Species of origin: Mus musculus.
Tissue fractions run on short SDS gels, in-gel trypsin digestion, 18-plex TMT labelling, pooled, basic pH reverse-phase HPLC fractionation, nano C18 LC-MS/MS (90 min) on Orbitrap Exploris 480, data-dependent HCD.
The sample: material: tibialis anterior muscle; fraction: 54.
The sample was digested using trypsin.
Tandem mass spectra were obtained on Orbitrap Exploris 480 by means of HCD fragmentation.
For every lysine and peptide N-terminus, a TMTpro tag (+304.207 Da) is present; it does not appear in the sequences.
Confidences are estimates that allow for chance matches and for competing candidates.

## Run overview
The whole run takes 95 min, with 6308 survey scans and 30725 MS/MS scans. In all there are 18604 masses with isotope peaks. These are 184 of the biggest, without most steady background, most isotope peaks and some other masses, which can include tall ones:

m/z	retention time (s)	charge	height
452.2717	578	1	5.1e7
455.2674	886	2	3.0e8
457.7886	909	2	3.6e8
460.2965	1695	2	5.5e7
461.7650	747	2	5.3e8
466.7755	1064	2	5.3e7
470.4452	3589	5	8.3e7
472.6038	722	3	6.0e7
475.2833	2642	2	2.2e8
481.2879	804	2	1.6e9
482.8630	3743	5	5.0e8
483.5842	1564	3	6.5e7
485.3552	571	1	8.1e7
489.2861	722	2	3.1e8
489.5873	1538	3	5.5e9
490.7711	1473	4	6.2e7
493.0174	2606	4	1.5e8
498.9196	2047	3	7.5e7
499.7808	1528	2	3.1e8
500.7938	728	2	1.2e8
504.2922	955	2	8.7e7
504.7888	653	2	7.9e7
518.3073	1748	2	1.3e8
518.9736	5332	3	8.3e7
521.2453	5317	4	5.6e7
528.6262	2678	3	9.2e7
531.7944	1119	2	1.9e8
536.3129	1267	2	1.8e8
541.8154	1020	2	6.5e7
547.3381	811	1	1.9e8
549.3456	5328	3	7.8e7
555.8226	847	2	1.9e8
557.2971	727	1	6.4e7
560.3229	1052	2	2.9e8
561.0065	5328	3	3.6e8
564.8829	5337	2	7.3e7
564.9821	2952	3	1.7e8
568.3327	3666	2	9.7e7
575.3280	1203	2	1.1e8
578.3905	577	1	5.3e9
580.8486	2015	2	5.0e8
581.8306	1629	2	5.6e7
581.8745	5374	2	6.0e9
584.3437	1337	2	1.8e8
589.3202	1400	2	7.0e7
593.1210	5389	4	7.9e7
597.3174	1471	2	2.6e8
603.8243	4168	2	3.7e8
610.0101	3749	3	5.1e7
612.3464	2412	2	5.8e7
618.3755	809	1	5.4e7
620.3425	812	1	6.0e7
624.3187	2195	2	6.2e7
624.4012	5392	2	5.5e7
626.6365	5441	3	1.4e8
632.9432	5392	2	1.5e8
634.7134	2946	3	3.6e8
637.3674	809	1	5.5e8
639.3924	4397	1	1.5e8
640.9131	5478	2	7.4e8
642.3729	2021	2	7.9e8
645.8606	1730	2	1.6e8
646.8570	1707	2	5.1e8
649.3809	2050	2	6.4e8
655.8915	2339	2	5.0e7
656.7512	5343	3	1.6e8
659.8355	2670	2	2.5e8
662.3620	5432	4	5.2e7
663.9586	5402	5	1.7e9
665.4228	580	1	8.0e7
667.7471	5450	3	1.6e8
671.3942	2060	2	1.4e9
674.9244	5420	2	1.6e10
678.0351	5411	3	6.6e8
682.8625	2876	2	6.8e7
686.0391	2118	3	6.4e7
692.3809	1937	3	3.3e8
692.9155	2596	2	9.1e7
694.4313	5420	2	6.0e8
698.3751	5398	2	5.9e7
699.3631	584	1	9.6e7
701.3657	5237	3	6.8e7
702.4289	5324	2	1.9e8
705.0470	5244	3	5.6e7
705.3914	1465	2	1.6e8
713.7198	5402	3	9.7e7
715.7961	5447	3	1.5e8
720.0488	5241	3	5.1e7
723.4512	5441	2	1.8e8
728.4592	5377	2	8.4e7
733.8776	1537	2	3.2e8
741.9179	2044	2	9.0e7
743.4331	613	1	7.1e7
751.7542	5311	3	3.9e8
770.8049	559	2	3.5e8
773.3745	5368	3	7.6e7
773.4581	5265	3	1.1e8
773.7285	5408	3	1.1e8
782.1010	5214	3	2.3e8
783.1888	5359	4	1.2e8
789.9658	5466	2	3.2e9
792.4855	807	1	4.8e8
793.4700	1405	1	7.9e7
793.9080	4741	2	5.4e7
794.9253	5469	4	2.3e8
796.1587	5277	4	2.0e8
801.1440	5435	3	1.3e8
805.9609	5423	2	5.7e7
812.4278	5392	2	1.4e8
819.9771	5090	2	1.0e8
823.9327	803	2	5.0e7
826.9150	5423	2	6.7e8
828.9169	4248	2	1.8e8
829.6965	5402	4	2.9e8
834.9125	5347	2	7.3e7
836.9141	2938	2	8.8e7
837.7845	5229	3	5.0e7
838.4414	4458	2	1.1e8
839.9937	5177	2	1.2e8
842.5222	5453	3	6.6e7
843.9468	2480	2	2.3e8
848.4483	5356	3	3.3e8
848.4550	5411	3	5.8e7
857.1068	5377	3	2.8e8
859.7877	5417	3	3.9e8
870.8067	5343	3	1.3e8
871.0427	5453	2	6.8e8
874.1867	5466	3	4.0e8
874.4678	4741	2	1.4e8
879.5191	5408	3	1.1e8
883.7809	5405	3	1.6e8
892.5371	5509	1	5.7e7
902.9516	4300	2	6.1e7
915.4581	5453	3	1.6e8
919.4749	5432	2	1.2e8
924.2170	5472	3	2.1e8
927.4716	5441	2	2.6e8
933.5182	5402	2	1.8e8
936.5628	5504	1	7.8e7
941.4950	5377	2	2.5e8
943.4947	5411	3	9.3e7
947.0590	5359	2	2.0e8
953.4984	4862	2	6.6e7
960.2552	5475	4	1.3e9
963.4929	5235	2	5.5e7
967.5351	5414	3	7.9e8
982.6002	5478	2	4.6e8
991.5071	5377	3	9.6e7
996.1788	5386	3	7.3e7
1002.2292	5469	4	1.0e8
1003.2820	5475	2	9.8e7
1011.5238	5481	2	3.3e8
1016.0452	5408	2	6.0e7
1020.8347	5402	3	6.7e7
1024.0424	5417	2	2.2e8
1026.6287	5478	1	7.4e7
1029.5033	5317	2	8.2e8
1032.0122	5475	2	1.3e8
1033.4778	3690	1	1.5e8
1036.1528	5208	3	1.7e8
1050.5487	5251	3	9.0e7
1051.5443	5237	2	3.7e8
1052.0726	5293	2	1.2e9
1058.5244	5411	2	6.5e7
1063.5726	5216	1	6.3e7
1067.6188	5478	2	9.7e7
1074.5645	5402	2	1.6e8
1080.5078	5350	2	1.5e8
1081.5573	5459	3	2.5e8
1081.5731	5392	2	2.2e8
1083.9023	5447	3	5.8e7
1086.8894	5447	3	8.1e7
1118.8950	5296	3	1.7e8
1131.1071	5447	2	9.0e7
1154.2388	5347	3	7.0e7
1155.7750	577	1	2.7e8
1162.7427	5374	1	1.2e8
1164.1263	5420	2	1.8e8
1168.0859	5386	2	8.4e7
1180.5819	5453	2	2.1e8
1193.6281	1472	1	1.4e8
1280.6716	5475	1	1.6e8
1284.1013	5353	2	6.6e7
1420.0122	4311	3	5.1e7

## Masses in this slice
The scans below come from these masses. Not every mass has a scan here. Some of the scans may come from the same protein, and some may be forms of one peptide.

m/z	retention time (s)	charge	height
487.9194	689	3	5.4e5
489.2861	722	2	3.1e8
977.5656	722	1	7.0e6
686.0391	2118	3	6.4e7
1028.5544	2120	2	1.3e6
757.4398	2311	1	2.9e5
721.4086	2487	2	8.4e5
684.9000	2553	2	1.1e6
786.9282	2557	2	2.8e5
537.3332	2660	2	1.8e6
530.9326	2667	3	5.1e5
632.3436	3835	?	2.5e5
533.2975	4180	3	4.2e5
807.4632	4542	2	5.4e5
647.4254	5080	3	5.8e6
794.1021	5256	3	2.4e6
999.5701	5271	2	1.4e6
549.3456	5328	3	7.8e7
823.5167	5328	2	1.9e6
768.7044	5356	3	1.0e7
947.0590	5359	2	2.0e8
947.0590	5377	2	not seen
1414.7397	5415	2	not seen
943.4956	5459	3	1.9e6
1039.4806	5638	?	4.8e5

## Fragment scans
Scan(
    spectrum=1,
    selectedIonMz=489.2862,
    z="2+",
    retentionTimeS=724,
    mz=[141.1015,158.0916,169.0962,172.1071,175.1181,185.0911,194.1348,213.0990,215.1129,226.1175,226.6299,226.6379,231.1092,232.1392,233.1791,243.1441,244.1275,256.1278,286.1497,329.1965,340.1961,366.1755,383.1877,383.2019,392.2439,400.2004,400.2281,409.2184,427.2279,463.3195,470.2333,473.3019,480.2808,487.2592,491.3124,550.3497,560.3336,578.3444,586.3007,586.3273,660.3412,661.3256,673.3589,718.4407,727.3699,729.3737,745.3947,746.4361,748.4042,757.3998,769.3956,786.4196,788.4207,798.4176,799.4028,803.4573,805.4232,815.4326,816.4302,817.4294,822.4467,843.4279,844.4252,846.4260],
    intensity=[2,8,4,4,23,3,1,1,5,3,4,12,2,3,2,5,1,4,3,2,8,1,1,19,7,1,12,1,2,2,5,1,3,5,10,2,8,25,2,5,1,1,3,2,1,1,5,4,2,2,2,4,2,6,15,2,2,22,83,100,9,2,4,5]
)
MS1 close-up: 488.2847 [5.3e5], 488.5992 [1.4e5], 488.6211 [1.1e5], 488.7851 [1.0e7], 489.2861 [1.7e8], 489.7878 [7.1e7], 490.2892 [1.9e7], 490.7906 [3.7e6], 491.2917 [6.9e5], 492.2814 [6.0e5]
Matched peaks:
- 175.12: y1 +R
- 232.14: y2 +G
- 400.23: y4 +PA
- 487.26: y5 +S
- 586.33: y6 +V
- 392.24: b1 +S
- 491.31: b2 +V
- 578.34: b3 +S
- 746.44: b5 +PA
- 803.46: b6 +G
- 158.09: y1-NH3
- 215.11: y2-NH3
- 286.15: y3-NH3
- 383.20: y4-NH3
- 470.23: y5-NH3
- 473.30: b2-H2O
- 560.33: b3-H2O
- 463.32: a2
- 550.35: a3
- 718.44: a5
- 480.28: precursor-H2O(2+)
- 226.12: int(PAG)
- 256.13: int(SPA)
Ranking:
1) SVSPAGR (99%)

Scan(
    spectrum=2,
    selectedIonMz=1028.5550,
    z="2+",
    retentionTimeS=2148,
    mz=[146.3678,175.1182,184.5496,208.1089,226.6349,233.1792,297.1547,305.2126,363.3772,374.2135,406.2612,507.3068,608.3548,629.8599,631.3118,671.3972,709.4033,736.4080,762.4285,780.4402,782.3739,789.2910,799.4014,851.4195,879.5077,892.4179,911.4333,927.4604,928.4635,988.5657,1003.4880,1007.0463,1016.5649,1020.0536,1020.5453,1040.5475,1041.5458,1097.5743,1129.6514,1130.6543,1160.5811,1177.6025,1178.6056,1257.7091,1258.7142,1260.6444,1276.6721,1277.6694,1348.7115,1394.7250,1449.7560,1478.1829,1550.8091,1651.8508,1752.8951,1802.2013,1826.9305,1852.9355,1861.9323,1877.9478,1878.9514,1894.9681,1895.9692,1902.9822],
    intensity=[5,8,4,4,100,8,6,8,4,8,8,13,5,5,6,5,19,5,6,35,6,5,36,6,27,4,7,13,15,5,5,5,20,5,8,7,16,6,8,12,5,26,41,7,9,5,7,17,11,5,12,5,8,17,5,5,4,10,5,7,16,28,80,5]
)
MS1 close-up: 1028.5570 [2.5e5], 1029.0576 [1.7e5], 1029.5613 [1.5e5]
Matched peaks:
- 175.12: y1 +R
- 374.21: y3 +QA
- 631.31: y5 +QE
- 799.40: y7 +PA
- 927.46: y8 +Q
- 1040.55: y9 +I
- 1177.60: y10 +H
- 1276.67: y11 +V
- 406.26: b1 +T
- 507.31: b2 +T
- 608.35: b3 +T
- 709.40: b4 +T
- 780.44: b5 +A
- 879.51: b6 +V
- 1016.56: b7 +H
- 1129.65: b8 +I
- 1257.71: b9 +Q
- 782.37: y7-NH3
- 1160.58: y10-NH3
- 762.43: b5-H2O
- 988.57: a7
- 297.15: int(QPA)
- 305.21: intact tag
- 928.46: y8+i
- 1258.71: b9+i
Ranking:
1) TTTTAVHIQPAQEQAR (99%)

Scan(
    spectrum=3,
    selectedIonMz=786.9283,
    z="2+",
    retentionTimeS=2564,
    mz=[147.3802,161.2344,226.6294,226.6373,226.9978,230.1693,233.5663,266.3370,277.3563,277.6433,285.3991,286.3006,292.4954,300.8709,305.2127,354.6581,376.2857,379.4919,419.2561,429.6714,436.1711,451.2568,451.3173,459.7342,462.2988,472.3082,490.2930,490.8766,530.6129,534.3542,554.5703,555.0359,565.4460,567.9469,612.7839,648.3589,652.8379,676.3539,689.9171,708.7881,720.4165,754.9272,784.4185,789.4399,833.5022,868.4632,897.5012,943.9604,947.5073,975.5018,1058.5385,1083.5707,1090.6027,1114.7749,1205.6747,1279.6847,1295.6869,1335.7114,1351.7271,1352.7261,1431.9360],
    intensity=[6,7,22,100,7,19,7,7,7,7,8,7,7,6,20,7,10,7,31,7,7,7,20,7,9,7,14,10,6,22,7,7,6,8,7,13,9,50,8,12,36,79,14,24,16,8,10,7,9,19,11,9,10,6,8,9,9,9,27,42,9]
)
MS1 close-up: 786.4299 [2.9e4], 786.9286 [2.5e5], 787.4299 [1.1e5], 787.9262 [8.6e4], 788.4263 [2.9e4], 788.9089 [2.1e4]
Matched peaks:
- 451.32: y1 +K
- 784.42: y4 +GEM(ox)
- 897.50: y5 +I
- 1083.57: y7 +GE
- 419.26: b1 +N
- 490.29: b2 +A
- 676.35: b4 +GE
- 789.44: b5 +I
- 975.50: b7 +GE
- 534.35: y2-CH4SO
- 720.42: y4-CH4SO
- 833.50: y5-CH4SO
- 1090.60: y8-CH4SO
- 1058.54: b8-CH4SO
- 462.30: a2
- 648.36: a4
- 947.51: a7
- 754.93: precursor-CH4SO(2+)
- 305.21: intact tag
Ranking:
1) NAGEIGEM(ox)K (99%)

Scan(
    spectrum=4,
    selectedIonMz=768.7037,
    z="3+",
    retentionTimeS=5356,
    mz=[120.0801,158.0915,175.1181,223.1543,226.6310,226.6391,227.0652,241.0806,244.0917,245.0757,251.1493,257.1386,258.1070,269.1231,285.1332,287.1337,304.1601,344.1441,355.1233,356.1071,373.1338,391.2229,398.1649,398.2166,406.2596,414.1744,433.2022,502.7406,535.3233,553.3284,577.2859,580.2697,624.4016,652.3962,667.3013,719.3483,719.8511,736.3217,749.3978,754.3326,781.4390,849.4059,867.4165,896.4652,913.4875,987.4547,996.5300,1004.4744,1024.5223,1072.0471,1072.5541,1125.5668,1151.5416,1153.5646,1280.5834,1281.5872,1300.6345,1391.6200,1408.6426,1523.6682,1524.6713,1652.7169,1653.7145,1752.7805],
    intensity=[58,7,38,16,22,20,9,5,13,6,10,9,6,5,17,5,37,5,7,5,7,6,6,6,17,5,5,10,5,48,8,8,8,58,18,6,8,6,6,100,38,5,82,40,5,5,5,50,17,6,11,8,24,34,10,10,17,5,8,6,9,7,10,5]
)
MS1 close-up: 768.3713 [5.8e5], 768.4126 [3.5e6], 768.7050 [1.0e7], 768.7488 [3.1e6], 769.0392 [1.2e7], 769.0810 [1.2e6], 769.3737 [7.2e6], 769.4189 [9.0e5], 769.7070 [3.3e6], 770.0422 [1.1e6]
Matched peaks:
- 175.12: y1 +R
- 304.16: y2 +E
- 433.20: y3 +E
- 580.27: y4 +F
- 667.30: y5 +S
- 754.33: y6 +S
- 867.42: y7 +I
- 1004.47: y8 +H
- 502.74: y8(2+)
- 1151.54: y9 +F
- 1280.58: y10 +E
- 1408.64: y11 +Q
- 1523.67: y12 +D
- 1652.72: y13 +E
- 406.26: b1 +T
- 553.33: b2 +F
- 652.40: b3 +V
- 781.44: b4 +E
- 896.47: b5 +D
- 1024.52: b6 +Q
- 1153.56: b7 +E
- 1300.63: b8 +F
- 719.35: b9(2+) +H
- 158.09: y1-NH3
- 287.13: y2-NH3
- 736.32: y6-H2O
- 849.41: y7-H2O
- 987.45: y8-NH3
- 1391.62: y11-NH3
- 624.40: a3
- 996.53: a6
- 1125.57: a7
- 223.15: int(HI-CO)
- 227.07: int(ED-H2O)
- 244.09: int(DQ)
- 245.08: int(ED)
- 251.15: int(HI)
- 257.14: int(FH-CO)
- 258.11: int(QE)
- 285.13: int(FH)
- 344.14: int(VED)
- 355.12: int(EDQ-H2O)
- 373.13: int(EDQ)
- 398.22: int(FHI)
- 414.17: int(EFH)
- 120.08: immonium F
- 719.85: b9(2+)+i
- 1281.59: y10+i
- 1524.67: y12+i
- 1653.71: y13+i
Ranking:
1) TFVEDQEFHISSFEER (99%)

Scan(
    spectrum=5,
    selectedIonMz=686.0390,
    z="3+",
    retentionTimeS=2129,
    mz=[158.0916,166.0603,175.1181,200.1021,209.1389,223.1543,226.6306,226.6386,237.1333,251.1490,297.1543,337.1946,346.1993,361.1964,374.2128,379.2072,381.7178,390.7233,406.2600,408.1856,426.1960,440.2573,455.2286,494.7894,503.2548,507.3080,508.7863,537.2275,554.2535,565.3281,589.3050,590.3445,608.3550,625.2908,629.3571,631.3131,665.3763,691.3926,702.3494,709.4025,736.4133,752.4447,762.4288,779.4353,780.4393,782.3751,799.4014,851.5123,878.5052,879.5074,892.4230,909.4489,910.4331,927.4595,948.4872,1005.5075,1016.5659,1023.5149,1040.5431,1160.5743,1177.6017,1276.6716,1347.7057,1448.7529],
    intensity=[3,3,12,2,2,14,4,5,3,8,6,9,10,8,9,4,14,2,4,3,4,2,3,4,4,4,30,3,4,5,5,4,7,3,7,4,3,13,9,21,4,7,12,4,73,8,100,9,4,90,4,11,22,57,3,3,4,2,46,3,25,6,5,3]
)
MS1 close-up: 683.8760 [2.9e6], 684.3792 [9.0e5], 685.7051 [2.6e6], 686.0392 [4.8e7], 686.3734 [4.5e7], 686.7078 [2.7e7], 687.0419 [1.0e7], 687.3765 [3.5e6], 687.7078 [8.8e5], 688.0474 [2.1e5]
Same neutral mass as scan 2, in a different charge state and at about the same time. Shared peaks include scan 2's y1, y3, y5, y7, y8, y9, y10 and y11.
Matched peaks:
- 175.12: y1 +R
- 374.21: y3 +QA
- 503.25: y4 +E
- 631.31: y5 +Q
- 702.35: y6 +A
- 799.40: y7 +P
- 927.46: y8 +Q
- 1040.54: y9 +I
- 1177.60: y10 +H
- 589.31: y10(2+)
- 1276.67: y11 +V
- 1347.71: y12 +A
- 1448.75: y13 +T
- 406.26: b1 +T
- 507.31: b2 +T
- 608.36: b3 +T
- 709.40: b4 +T
- 780.44: b5 +A
- 879.51: b6 +V
- 1016.57: b7 +H
- 508.79: b7(2+)
- 565.33: b8(2+) +I
- 629.36: b9(2+) +Q
- 158.09: y1-NH3
- 782.38: y7-NH3
- 909.45: y8-H2O
- 910.43: y8-NH3
- 455.23: y8-H2O(2+)
- 1023.51: y9-NH3
- 1160.57: y10-NH3
- 590.34: b3-H2O
- 691.39: b4-H2O
- 762.43: b5-H2O
- 752.44: a5
- 851.51: a6
- 200.10: int(AQ)
- 209.14: int(VH-CO)
- 223.15: int(HI-CO)
- 237.13: int(VH)
- 251.15: int(HI)
- 297.15: int(QPA)
- 379.21: int(HIQ)
- 426.20: int(PAQE)
- 554.25: int(PAQEQ)
- 625.29: int(PAQEQA)
Ranking:
1) TTTTAVHIQPAQEQAR (99%)

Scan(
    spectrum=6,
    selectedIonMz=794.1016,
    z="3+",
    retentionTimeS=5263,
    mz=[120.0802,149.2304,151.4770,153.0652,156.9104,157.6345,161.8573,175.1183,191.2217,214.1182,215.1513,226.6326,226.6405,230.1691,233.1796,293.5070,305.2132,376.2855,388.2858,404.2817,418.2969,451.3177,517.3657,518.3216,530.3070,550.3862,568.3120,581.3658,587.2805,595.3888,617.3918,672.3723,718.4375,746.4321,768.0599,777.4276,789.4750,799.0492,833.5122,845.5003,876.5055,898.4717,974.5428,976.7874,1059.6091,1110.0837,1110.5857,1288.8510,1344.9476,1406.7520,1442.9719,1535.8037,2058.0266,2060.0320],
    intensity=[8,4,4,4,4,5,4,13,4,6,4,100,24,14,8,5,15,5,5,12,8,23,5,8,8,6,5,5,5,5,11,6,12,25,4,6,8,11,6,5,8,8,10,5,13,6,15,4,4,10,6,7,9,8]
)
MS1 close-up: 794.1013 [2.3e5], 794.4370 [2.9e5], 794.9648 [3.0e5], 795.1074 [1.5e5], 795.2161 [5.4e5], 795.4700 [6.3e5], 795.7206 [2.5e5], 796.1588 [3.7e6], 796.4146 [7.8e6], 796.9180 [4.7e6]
Matched peaks:
- 451.32: y1 +K
- 833.51: y4 +PER
- 1059.61: y6 +PE
- 530.31: y6(2+)
- 1406.75: y9 +FAE
- 1535.80: y10 +E
- 404.28: b1 +V
- 518.32: b2 +N
- 617.39: b3 +V
- 746.43: b4 +E
- 845.50: b5 +V
- 974.54: b6 +E
- 376.29: a1
- 718.44: a4
- 120.08: immonium F
- 305.21: intact tag
Ranking:
1) VNVEVEFAEPEPERK (99%)

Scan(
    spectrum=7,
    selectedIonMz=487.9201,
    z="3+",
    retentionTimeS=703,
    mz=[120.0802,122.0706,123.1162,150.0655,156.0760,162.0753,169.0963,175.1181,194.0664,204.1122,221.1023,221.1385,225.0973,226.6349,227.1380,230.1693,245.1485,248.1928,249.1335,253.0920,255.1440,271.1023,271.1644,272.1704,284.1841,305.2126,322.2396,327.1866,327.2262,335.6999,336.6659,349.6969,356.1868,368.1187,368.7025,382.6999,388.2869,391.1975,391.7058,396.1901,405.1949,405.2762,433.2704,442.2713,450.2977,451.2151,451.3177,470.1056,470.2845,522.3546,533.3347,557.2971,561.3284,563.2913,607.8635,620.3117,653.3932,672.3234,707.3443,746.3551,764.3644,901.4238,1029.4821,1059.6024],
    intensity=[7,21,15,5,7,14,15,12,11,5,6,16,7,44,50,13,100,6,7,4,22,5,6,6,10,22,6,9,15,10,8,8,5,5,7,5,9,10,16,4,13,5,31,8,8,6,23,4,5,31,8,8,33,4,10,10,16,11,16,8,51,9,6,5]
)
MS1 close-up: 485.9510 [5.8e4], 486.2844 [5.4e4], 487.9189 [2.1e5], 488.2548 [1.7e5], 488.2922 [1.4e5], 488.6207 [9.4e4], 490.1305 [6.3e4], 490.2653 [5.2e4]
Matched peaks:
- 175.12: y1 +R
- 272.17: y2 +P
- 563.29: y5 +SGF
- 620.31: y6 +G
- 707.34: y7 +S
- 764.36: y8 +G
- 901.42: y9 +H
- 451.22: y9(2+)
- 1029.48: y10 +Q
- 433.27: b1 +Q
- 561.33: b2 +Q
- 349.70: b3(2+) +H
- 255.14: y2-NH3
- 746.36: y8-H2O
- 405.28: a1
- 533.33: a2
- 120.08: immonium F
- 305.21: intact tag
Ranking:
1) QQHGSGSGFPR (99%)

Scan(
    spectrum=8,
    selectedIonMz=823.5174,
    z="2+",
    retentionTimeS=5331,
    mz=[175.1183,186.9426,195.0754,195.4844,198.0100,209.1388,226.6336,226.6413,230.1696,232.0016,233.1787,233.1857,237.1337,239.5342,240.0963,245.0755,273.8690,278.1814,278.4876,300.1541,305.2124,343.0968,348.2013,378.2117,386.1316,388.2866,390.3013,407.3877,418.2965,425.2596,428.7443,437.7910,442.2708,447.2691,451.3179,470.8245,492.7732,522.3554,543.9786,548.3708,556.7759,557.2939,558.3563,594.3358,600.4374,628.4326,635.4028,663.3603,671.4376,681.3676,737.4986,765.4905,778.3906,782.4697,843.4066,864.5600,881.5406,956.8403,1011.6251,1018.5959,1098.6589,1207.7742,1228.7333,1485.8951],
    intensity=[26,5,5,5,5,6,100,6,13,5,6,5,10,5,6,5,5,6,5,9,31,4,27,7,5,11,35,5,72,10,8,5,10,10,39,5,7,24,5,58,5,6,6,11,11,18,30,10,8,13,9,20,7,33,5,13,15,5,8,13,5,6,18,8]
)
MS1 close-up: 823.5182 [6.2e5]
Matched peaks:
- 451.32: y1 +K
- 548.37: y2 +P
- 635.40: y3 +S
- 782.47: y4 +F
- 881.54: y5 +V
- 1018.60: y6 +H
- 1228.73: y8 +PL
- 418.30: b1 +I
- 628.43: b3 +PL
- 765.49: b4 +H
- 864.56: b5 +V
- 1011.63: b6 +F
- 1098.66: b7 +S
- 390.30: a1
- 600.44: a3
- 737.50: a4
- 209.14: int(HV-CO)
- 237.13: int(HV)
- 348.20: int(PLH)
- 447.27: int(PLHV)
- 594.34: int(PLHVF)
- 681.37: int(PLHVFS)
- 305.21: intact tag
Ranking:
1) IPLHVFSPK (99%)

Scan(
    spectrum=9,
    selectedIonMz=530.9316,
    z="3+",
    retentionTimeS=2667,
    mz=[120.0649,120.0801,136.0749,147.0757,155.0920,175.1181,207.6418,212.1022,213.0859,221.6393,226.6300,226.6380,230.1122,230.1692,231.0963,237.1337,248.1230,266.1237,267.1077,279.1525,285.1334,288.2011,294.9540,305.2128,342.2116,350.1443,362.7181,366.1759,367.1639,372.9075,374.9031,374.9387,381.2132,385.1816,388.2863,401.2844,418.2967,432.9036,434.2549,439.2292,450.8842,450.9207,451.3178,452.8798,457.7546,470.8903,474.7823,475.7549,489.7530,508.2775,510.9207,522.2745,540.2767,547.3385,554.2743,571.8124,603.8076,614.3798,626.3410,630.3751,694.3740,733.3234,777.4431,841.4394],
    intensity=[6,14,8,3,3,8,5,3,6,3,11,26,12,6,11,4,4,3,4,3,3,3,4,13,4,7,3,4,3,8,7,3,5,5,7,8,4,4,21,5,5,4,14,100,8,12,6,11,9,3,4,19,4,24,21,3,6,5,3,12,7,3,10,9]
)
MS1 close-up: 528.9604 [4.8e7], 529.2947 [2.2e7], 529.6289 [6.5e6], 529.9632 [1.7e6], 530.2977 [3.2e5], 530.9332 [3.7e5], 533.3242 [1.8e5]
Matched peaks:
- 120.06: y1 +T
- 248.12: y2 +Q
- 385.18: y3 +H
- 434.25: b1 +E
- 547.34: b2 +L
- 694.37: b3 +M(ox)
- 841.44: b4 +F
- 489.75: b5(2+) +H
- 554.27: b6(2+) +E
- 603.81: b7(2+) +V
- 230.11: y2-H2O
- 231.10: y2-NH3
- 733.32: y6-NH3
- 630.38: b3-CH4SO
- 777.44: b4-CH4SO
- 366.18: int(HEV)
- 120.08: immonium F
- 305.21: intact tag
Ranking:
1) ELM(ox)FHEVHQT (99%)

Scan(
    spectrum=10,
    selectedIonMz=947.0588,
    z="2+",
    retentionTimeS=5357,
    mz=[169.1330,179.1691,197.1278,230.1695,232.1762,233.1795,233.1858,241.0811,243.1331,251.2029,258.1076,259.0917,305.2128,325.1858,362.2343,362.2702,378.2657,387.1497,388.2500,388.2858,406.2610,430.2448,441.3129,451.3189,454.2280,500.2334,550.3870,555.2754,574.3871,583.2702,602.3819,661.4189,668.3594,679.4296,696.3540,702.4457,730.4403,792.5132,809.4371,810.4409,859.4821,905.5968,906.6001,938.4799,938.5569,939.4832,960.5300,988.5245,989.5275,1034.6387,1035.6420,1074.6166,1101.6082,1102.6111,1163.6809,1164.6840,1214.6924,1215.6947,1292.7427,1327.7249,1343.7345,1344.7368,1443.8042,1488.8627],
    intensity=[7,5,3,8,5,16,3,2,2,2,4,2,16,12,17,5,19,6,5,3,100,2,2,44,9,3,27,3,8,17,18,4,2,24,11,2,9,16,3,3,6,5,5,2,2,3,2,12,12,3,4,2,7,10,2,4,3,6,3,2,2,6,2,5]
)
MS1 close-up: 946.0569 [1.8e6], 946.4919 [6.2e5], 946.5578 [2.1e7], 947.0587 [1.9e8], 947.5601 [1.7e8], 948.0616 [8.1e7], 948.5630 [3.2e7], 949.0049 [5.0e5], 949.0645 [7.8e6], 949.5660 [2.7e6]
Matched peaks:
- 451.32: y1 +K
- 550.39: y2 +V
- 679.43: y3 +E
- 792.51: y4 +I
- 905.60: y5 +I
- 1034.64: y6 +E
- 1163.68: y7 +E
- 406.26: b1 +T
- 602.38: b3 +PV
- 730.44: b4 +Q
- 859.48: b5 +E
- 988.52: b6 +E
- 1101.61: b7 +I
- 1214.69: b8 +I
- 1343.73: b9 +E
- 661.42: y3-H2O
- 378.27: a1
- 574.39: a3
- 702.45: a4
- 960.53: a6
- 169.13: int(PV-CO)
- 197.13: int(PV)
- 241.08: int(EE-H2O)
- 243.13: int(EI)
- 258.11: int(QE)
- 259.09: int(EE)
- 325.19: int(PVQ)
- 387.15: int(QEE)
- 454.23: int(PVQE)
- 500.23: int(QEEI)
- 583.27: int(PVQEE)
- 696.35: int(PVQEEI)
- 305.21: intact tag
- 906.60: y5+i
- 989.53: b6+i
- 1035.64: y6+i
Ranking:
1) TPVQEEIIEVK (99%)

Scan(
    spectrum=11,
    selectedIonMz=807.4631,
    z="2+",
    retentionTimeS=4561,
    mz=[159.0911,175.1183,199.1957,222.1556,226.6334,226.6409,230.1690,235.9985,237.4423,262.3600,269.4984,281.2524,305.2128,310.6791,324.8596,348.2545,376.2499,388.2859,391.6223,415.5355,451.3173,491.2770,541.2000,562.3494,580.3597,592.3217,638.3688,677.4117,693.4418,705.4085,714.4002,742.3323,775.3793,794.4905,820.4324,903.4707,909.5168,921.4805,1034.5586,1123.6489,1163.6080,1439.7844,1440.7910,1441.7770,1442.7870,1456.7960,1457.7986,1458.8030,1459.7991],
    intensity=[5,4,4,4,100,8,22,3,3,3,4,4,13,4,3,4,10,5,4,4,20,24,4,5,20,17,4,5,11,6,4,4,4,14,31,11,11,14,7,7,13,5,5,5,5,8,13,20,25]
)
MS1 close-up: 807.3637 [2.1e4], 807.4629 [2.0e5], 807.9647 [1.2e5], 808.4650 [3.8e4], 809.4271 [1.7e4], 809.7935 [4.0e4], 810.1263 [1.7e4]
Matched peaks:
- 451.32: y1 +K
- 580.36: y2 +E
- 693.44: y3 +I
- 794.49: y4 +T
- 909.52: y5 +D
- 1123.65: y7 +TI
- 376.25: b1 +A
- 491.28: b2 +D
- 592.32: b3 +T
- 705.41: b4 +I
- 820.43: b5 +D
- 921.48: b6 +T
- 1034.56: b7 +I
- 1163.61: b8 +E
- 562.35: y2-H2O
- 903.47: b6-H2O
- 348.25: a1
- 677.41: a4
- 305.21: intact tag
Ranking:
1) ADTIDTIEK (99%)

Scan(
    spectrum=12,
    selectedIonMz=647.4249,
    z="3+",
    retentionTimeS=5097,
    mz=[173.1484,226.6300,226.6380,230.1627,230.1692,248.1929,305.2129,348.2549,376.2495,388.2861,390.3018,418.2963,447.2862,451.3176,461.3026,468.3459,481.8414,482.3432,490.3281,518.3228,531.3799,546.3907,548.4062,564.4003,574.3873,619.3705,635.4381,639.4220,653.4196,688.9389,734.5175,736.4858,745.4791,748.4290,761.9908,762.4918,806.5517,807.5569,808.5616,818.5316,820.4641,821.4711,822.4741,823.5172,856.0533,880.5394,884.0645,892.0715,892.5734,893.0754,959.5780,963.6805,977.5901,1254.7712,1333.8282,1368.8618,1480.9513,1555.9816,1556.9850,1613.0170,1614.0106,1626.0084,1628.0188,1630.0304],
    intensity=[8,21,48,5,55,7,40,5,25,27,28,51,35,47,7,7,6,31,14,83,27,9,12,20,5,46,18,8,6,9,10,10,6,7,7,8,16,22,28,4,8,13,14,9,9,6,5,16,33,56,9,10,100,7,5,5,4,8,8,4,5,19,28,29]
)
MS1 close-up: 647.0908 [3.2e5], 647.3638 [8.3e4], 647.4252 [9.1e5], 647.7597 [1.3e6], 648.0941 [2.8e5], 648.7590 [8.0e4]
Matched peaks:
- 451.32: y1 +K
- 564.40: y2 +L
- 635.44: y3 +A
- 736.49: y4 +T
- 823.52: y5 +S
- 880.54: y6 +G
- 977.59: y7 +P
- 761.99: y9(2+) +LK
- 418.30: b1 +I
- 531.38: b2 +L
- 963.68: b3 +K
- 482.34: b3(2+)
- 653.42: b7(2+)
- 688.94: b8(2+) +A
- 745.48: b9(2+) +L
- 546.39: y2-H2O
- 959.58: y7-H2O
- 390.30: a1
- 305.21: intact tag
- 762.49: y9(2+)+i
Ranking:
1) ILKPGSTALK (99%)

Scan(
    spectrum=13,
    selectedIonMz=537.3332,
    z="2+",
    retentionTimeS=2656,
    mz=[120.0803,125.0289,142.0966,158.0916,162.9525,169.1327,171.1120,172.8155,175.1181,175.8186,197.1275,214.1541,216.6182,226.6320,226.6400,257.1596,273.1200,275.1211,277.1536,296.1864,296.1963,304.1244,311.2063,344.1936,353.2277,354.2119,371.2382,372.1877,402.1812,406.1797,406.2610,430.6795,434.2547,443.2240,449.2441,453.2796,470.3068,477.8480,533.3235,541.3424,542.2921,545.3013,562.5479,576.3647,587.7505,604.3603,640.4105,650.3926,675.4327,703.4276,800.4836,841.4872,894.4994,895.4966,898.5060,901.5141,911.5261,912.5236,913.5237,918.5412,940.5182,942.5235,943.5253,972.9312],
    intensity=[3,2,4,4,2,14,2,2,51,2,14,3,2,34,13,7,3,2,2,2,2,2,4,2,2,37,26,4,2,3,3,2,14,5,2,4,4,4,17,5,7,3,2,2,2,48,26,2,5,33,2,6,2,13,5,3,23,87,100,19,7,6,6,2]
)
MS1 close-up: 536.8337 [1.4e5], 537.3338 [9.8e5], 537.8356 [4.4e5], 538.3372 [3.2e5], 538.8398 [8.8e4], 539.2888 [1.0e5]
Matched peaks:
- 175.12: y1 +R
- 371.24: y3 +PV
- 470.31: y4 +V
- 541.34: y5 +A
- 640.41: y6 +V
- 434.25: b1 +E
- 533.32: b2 +V
- 604.36: b3 +A
- 703.43: b4 +V
- 800.48: b5 +P
- 158.09: y1-NH3
- 257.16: y2-NH3
- 353.23: y3-H2O
- 354.21: y3-NH3
- 453.28: y4-NH3
- 406.26: a1
- 576.36: a3
- 675.43: a4
- 296.20: int(VPV)
Ranking:
1) EVAVPVR (99%)

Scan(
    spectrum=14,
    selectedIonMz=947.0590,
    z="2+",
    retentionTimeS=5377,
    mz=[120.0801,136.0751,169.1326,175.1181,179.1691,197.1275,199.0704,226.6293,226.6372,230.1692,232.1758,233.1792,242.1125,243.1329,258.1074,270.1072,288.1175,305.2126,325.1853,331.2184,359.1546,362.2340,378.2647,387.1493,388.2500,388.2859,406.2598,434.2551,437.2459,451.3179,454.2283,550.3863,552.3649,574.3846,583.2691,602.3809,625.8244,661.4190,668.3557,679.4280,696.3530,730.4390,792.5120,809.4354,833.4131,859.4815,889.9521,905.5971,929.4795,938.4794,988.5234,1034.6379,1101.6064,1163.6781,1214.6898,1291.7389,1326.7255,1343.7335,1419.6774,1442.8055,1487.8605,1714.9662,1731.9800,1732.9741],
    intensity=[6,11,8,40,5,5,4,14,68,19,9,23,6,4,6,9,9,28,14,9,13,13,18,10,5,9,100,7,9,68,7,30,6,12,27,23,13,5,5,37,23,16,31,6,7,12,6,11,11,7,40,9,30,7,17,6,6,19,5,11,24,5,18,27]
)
The same precursor as scan 10 and at about the same time. Recurring here: scan 10's b9, y1, y2, y3, y4, y5, y6 and y7.
Matched peaks:
- 451.32: y1 +K
- 550.39: y2 +V
- 679.43: y3 +E
- 792.51: y4 +I
- 905.60: y5 +I
- 1034.64: y6 +E
- 1163.68: y7 +E
- 1291.74: y8 +Q
- 1487.86: y10 +PV
- 406.26: b1 +T
- 602.38: b3 +PV
- 730.44: b4 +Q
- 859.48: b5 +E
- 988.52: b6 +E
- 1101.61: b7 +I
- 1214.69: b8 +I
- 1343.73: b9 +E
- 1442.81: b10 +V
- 661.42: y3-H2O
- 378.26: a1
- 574.38: a3
- 169.13: int(PV-CO)
- 197.13: int(PV)
- 243.13: int(EI)
- 258.11: int(QE)
- 325.19: int(PVQ)
- 387.15: int(QEE)
- 454.23: int(PVQE)
- 583.27: int(PVQEE)
- 696.35: int(PVQEEI)
- 305.21: intact tag
Ranking:
1) TPVQEEIIEVK (99%)

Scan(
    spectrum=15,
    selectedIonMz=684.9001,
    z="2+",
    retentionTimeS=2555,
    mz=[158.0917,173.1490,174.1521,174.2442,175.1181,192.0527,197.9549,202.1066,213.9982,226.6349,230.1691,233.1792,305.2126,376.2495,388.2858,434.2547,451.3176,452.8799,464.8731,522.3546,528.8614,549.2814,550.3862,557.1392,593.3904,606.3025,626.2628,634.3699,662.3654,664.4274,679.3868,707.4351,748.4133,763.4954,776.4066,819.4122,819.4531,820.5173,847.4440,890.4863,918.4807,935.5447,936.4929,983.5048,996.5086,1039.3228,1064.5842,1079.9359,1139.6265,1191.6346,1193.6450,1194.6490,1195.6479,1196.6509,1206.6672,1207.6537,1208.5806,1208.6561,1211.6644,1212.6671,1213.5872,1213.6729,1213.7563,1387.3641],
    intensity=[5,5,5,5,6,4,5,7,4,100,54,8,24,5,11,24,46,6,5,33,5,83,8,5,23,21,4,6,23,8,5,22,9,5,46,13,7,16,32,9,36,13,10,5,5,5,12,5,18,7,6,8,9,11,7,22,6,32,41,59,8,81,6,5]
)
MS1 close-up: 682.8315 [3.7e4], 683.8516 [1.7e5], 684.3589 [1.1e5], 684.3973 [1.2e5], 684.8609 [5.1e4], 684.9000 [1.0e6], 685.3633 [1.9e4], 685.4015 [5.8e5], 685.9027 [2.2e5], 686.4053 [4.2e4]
Matched peaks:
- 451.32: y1 +K
- 522.35: y2 +A
- 593.39: y3 +A
- 707.44: y4 +N
- 820.52: y5 +I
- 935.54: y6 +D
- 434.25: b1 +E
- 549.28: b2 +D
- 662.37: b3 +I
- 776.41: b4 +N
- 847.44: b5 +A
- 918.48: b6 +A
- 634.37: a3
- 748.41: a4
- 819.45: a5
- 890.49: a6
- 305.21: intact tag
Ranking:
1) EDINAAK (99%)

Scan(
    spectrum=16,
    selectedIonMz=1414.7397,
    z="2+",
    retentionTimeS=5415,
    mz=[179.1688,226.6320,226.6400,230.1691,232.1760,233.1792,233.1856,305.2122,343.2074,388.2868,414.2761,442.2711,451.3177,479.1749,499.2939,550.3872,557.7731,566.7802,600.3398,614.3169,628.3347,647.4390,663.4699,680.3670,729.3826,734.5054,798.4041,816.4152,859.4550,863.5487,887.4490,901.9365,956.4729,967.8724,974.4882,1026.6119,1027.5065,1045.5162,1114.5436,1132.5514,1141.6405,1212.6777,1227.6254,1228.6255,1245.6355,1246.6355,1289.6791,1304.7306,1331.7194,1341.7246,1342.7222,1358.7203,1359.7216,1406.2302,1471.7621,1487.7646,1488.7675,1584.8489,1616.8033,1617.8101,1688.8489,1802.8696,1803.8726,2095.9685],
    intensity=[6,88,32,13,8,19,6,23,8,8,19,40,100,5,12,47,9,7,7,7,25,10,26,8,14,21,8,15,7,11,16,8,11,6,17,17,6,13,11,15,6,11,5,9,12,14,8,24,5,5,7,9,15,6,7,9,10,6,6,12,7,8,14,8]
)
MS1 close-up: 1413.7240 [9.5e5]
Matched peaks:
- 451.32: y1 +K
- 550.39: y2 +V
- 663.47: y3 +L
- 734.51: y4 +A
- 863.55: y5 +E
- 1026.61: y6 +Y
- 1141.64: y7 +D
- 1212.68: y8 +A
- 1341.72: y9 +E
- 442.27: b1 +H
- 499.29: b2 +G
- 628.33: b3 +E
- 729.38: b4 +T
- 816.42: b5 +S
- 887.45: b6 +A
- 974.49: b7 +S
- 1045.52: b8 +A
- 1132.55: b9 +S
- 1245.64: b10 +L
- 1358.72: b11 +L
- 1487.76: b12 +E
- 1616.80: b13 +E
- 1802.87: b15 +AD
- 901.94: b15(2+)
- 798.40: b5-H2O
- 956.47: b7-H2O
- 1027.51: b8-H2O
- 1114.54: b9-H2O
- 1227.63: b10-H2O
- 614.32: b10-H2O(2+)
- 414.28: a1
- 600.34: a3
- 859.46: a6
- 1406.23: precursor-NH3(2+)
- 479.17: int(EADY)
- 305.21: intact tag
- 1246.64: b10+i
- 1342.72: y9+i
- 1488.77: b12+i
- 1803.87: b15+i
Ranking:
1) HGETSASASLLEEADYEALVK (99%)

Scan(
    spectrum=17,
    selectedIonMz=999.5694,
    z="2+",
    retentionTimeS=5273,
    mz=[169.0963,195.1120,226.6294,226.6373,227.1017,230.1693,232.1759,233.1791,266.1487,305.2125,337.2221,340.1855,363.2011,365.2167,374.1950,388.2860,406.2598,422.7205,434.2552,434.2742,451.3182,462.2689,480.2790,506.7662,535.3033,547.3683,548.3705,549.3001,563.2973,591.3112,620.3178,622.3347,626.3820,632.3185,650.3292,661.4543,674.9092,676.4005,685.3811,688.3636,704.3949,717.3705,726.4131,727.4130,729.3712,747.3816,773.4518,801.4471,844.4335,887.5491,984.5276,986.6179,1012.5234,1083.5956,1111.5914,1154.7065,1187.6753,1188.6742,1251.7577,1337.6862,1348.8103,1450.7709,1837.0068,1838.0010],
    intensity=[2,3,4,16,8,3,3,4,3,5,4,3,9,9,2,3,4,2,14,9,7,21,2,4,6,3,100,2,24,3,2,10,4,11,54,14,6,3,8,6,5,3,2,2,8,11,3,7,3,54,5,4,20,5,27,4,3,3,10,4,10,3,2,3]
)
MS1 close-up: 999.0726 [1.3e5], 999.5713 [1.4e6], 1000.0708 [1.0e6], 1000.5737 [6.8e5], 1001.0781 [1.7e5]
Matched peaks:
- 451.32: y1 +K
- 548.37: y2 +P
- 661.45: y3 +I
- 887.55: y5 +PE
- 986.62: y6 +V
- 1154.71: y8 +PA
- 1251.76: y9 +P
- 626.38: y9(2+)
- 1348.81: y10 +P
- 674.91: y10(2+)
- 434.26: b1 +E
- 563.30: b2 +E
- 650.33: b3 +S
- 747.38: b4 +P
- 844.43: b5 +P
- 1012.52: b7 +PA
- 1111.59: b8 +V
- 1337.69: b10 +PE
- 1450.77: b11 +I
- 632.32: b3-H2O
- 729.37: b4-H2O
- 406.26: a1
- 535.30: a2
- 622.33: a3
- 984.53: a7
- 1083.60: a8
- 169.10: int(PA)
- 195.11: int(PP)
- 227.10: int(PE)
- 266.15: int(PPA)
- 340.19: int(PEI)
- 363.20: int(PPPA)
- 365.22: int(PPAV)
- 462.27: int(PPPAV)
- 591.31: int(PPAVPE)
- 305.21: intact tag
Ranking:
1) EESPPPAVPEIPK (99%)

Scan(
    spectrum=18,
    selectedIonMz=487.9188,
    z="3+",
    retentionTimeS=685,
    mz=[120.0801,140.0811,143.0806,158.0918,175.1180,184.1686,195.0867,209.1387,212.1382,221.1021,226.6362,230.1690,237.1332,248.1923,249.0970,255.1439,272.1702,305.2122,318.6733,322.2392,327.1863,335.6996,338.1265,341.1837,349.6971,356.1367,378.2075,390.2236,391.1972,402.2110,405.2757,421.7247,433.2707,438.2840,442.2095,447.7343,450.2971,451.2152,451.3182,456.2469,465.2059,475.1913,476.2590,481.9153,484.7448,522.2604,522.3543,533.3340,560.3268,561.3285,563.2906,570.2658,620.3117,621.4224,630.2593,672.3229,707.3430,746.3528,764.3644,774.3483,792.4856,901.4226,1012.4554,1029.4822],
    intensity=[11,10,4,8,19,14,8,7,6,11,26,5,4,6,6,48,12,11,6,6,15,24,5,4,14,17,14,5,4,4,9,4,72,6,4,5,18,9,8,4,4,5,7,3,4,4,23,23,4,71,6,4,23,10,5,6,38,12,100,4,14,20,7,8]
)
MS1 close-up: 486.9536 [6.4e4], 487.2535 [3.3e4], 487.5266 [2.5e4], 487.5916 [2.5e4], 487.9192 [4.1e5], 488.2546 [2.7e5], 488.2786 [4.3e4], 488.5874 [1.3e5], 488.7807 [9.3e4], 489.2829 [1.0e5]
The same precursor as scan 7 and at about the same time. Shared peaks include scan 7's y2, y5, y6, y7, y8, y9, y9(2+) and y10.
Matched peaks:
- 175.12: y1 +R
- 272.17: y2 +P
- 476.26: y4 +GF
- 563.29: y5 +S
- 620.31: y6 +G
- 707.34: y7 +S
- 764.36: y8 +G
- 901.42: y9 +H
- 451.22: y9(2+)
- 1029.48: y10 +Q
- 433.27: b1 +Q
- 561.33: b2 +Q
- 349.70: b3(2+) +H
- 378.21: b4(2+) +G
- 421.72: b5(2+) +S
- 522.26: b8(2+) +GSG
- 158.09: y1-NH3
- 255.14: y2-NH3
- 402.21: y3-NH3
- 746.35: y8-H2O
- 442.21: y9-H2O(2+)
- 1012.46: y10-NH3
- 341.18: b3-NH3(2+)
- 484.74: b7-H2O(2+)
- 405.28: a1
- 533.33: a2
- 481.92: precursor-H2O(3+)
- 195.09: int(HG)
- 120.08: immonium F
- 305.21: intact tag
Ranking:
1) QQHGSGSGFPR (99%)

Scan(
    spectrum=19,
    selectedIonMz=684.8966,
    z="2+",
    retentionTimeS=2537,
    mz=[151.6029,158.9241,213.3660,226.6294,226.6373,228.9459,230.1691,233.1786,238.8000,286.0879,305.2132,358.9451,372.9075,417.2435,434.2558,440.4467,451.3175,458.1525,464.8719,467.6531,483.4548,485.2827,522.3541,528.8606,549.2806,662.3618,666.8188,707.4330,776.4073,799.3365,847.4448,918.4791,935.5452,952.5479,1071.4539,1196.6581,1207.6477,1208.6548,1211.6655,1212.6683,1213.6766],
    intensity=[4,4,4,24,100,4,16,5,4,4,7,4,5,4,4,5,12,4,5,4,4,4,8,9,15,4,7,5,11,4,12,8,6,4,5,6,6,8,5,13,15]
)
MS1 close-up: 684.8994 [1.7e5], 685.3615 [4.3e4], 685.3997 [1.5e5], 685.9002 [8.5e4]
The same precursor as scan 15 and at about the same time. Recurring here: that scan's b3, b4, b5, b6, y1, y2, y4 and y6.
Matched peaks:
- 451.32: y1 +K
- 522.35: y2 +A
- 707.43: y4 +NA
- 935.55: y6 +DI
- 434.26: b1 +E
- 549.28: b2 +D
- 662.36: b3 +I
- 776.41: b4 +N
- 847.44: b5 +A
- 918.48: b6 +A
- 305.21: intact tag
Ranking:
1) EDINAAK (99%)

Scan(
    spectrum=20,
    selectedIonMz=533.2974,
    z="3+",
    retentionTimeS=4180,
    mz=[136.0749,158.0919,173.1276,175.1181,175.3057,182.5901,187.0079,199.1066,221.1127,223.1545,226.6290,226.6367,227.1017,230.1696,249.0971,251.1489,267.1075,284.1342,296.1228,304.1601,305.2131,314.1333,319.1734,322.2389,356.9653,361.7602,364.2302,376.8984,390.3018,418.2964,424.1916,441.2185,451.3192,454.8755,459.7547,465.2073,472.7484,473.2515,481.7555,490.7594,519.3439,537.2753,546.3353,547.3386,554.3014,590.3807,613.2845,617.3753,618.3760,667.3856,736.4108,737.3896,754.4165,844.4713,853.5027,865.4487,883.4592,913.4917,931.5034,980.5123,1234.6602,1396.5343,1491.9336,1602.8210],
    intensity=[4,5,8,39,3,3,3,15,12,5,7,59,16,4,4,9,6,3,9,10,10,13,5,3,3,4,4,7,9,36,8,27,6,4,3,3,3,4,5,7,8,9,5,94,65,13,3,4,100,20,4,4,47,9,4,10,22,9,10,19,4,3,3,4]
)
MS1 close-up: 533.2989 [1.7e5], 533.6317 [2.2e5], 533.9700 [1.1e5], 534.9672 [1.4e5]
Matched peaks:
- 175.12: y1 +R
- 304.16: y2 +E
- 441.22: y3 +H
- 221.11: y3(2+)
- 554.30: y4 +L
- 667.39: y5 +I
- 754.42: y6 +S
- 883.46: y7 +E
- 980.51: y8 +P
- 490.76: y8(2+)
- 418.30: b1 +L
- 547.34: b2 +E
- 618.38: b3 +A
- 844.47: b5 +PE
- 931.50: b6 +S
- 158.09: y1-NH3
- 424.19: y3-NH3
- 537.28: y4-NH3
- 736.41: y6-H2O
- 737.39: y6-NH3
- 865.45: y7-H2O
- 481.76: y8-H2O(2+)
- 913.49: b6-H2O
- 390.30: a1
- 519.34: a2
- 590.38: a3
- 199.11: int(PE-CO)
- 223.15: int(LH-CO)
- 227.10: int(PE)
- 249.10: int(HE-H2O)
- 251.15: int(LH)
- 267.11: int(HE)
- 296.12: int(PES-H2O)
- 314.13: int(PES)
- 364.23: int(ILH)
- 305.21: intact tag
Ranking:
1) LEAPESILHER (99%)

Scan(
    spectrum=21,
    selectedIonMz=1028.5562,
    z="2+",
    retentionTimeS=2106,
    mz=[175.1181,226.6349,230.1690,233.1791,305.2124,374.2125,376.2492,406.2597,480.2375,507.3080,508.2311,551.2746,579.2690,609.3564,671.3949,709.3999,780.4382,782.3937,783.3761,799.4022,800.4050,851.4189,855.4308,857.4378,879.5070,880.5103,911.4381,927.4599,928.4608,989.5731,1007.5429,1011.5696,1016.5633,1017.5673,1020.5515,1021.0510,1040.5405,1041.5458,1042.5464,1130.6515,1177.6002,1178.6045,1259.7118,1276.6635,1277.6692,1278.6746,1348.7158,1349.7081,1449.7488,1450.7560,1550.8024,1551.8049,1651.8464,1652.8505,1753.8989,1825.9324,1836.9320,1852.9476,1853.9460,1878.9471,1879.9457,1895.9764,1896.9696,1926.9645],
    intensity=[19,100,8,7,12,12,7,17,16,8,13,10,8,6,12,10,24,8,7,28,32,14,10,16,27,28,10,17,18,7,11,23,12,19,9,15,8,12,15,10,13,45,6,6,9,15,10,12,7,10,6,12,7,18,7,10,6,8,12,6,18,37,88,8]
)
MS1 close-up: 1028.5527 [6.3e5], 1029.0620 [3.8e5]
The same precursor as scan 2. Recurring here: scan 2's b7, y1, y3, y7, y8, y9, y10 and y11.
Matched peaks:
- 175.12: y1 +R
- 374.21: y3 +QA
- 799.40: y7
- 927.46: y8 +Q
- 1040.54: y9 +I
- 1177.60: y10 +H
- 1276.66: y11 +V
- 406.26: b1 +T
- 507.31: b2 +T
- 709.40: b4 +TT
- 780.44: b5 +A
- 879.51: b6 +V
- 1016.56: b7 +H
- 305.21: intact tag
- 880.51: b6+i
- 928.46: y8+i
- 1277.67: y11+i
Ranking:
1) TTTTAVHIQPAQEQAR (99%)

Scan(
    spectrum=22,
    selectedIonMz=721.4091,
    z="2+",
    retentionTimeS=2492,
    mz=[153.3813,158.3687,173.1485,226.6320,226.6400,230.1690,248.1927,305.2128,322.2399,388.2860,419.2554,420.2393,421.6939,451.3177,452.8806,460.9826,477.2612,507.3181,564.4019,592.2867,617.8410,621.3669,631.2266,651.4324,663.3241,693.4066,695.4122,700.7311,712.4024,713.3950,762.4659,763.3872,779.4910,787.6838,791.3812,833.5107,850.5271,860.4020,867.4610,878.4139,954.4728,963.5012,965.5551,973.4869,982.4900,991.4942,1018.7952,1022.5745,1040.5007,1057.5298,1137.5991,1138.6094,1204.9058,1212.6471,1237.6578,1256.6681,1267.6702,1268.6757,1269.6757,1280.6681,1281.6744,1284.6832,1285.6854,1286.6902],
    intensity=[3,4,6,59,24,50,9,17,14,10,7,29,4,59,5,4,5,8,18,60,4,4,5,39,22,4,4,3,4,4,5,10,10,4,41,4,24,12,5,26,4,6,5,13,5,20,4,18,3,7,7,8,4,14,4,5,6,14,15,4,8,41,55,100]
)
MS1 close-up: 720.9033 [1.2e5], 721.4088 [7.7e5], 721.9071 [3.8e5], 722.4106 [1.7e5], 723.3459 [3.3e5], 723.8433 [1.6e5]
Matched peaks:
- 451.32: y1 +K
- 564.40: y2 +L
- 651.43: y3 +S
- 779.49: y4 +Q
- 850.53: y5 +A
- 965.56: y6 +D
- 1022.57: y7 +G
- 420.24: b1 +D
- 477.26: b2 +G
- 592.29: b3 +D
- 663.32: b4 +A
- 791.38: b5 +Q
- 878.41: b6 +S
- 991.49: b7 +L
- 762.47: y4-NH3
- 860.40: b6-H2O
- 973.49: b7-H2O
- 763.39: a5
- 963.50: a7
- 712.40: precursor-H2O(2+)
- 305.21: intact tag
Ranking:
1) DGDAQSLK (99%)

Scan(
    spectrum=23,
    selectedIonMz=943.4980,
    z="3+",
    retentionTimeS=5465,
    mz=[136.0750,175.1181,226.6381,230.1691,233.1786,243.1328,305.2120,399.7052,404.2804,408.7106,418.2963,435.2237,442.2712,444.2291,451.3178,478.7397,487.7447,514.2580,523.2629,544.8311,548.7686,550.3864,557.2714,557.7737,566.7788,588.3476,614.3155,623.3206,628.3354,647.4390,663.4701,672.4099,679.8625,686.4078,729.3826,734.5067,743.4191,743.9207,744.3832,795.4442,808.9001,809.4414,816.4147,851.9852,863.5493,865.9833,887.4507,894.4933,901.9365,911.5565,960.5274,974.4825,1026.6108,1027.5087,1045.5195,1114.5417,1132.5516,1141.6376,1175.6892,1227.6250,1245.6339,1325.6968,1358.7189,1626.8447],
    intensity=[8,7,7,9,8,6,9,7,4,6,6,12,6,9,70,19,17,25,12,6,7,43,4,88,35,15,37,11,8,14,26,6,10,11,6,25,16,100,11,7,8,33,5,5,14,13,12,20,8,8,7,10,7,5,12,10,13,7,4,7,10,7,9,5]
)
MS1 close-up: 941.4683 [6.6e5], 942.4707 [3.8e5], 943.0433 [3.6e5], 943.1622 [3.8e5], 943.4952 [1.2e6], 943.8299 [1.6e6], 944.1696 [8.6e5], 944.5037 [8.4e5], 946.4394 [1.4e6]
Same neutral mass as scan 16, in a different charge state. Recurring here: that scan's b15(2+), y1, y2, y3, y4, y5, y6 and y7.
Matched peaks:
- 451.32: y1 +K
- 550.39: y2 +V
- 663.47: y3 +L
- 734.51: y4 +A
- 863.55: y5 +E
- 1026.61: y6 +Y
- 1141.64: y7 +D
- 442.27: b1 +H
- 628.34: b3 +GE
- 729.38: b4 +T
- 816.41: b5 +S
- 408.71: b5(2+)
- 887.45: b6 +A
- 444.23: b6(2+)
- 974.48: b7 +S
- 487.74: b7(2+)
- 1045.52: b8 +A
- 523.26: b8(2+)
- 1132.55: b9 +S
- 566.78: b9(2+)
- 1245.63: b10 +L
- 623.32: b10(2+)
- 1358.72: b11 +L
- 679.86: b11(2+)
- 744.38: b12(2+) +E
- 808.90: b13(2+) +E
- 901.94: b15(2+) +AD
- 399.71: b5-H2O(2+)
- 435.22: b6-H2O(2+)
- 478.74: b7-H2O(2+)
- 1027.51: b8-H2O
- 514.26: b8-H2O(2+)
- 1114.54: b9-H2O
- 557.77: b9-H2O(2+)
- 1227.63: b10-H2O
- 614.32: b10-H2O(2+)
- 243.13: int(LE)
- 136.08: immonium Y
- 305.21: intact tag
Ranking:
1) HGETSASASLLEEADYEALVK (99%)

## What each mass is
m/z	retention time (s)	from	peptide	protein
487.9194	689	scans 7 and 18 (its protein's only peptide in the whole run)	QQHGSGSGFPR	Prob1 (rests on one peptide)
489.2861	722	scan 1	SVSPAGR	Ttn
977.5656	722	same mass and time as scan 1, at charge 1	SVSPAGR	Ttn
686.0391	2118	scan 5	TTTTAVHIQPAQEQAR	Ttn
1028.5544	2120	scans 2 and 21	TTTTAVHIQPAQEQAR	Ttn
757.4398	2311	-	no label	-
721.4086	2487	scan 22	DGDAQSLK	Usp15
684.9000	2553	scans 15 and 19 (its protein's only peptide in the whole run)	EDINAAK	Sorbs2 (rests on one peptide)
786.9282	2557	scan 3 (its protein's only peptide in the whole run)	NAGEIGEM(ox)K	Ybx3 (or a close relative) (rests on one peptide)
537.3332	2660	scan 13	EVAVPVR	Ttn
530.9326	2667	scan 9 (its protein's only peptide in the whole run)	ELM(ox)FHEVHQT	Coq10a (rests on one peptide)
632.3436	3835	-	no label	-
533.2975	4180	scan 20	LEAPESILHER	Ttn
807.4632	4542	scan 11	ADTIDTIEK	Usp15
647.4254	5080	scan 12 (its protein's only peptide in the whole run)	ILKPGSTALK	Clip1 (rests on one peptide)
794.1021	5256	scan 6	VNVEVEFAEPEPERK	Ttn
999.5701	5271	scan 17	EESPPPAVPEIPK	Ttn
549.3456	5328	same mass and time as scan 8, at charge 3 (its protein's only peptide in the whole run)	IPLHVFSPK	Pdlim5 (or a close relative) (rests on one peptide)
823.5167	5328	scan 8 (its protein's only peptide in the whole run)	IPLHVFSPK	Pdlim5 (or a close relative) (rests on one peptide)
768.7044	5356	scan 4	TFVEDQEFHISSFEER	Ttn
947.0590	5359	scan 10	TPVQEEIIEVK	Ttn
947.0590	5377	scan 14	TPVQEEIIEVK	Ttn
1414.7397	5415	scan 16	HGETSASASLLEEADYEALVK	Ttn
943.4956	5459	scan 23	HGETSASASLLEEADYEALVK	Ttn
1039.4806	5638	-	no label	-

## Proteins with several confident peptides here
- Scans 1, 2, 4, 5, 6, 10, 13, 14, 16, 17, 20, 21 and 23: 9 peptides of Titin (Ttn, A2ASS6). These scans cover residues 305-311, 452-467, 1164-1184, 1240-1255, 1651-1665, 3439-3449, 10107-10117, 10279-10291 and 10762-10768 of its 35213 residues.
- Scans 11 and 22: 2 peptides of Ubiquitin carboxyl-terminal hydrolase 15 (Usp15, Q8R5H1). These scans cover residues 73-80 and 155-163 of its 981 residues.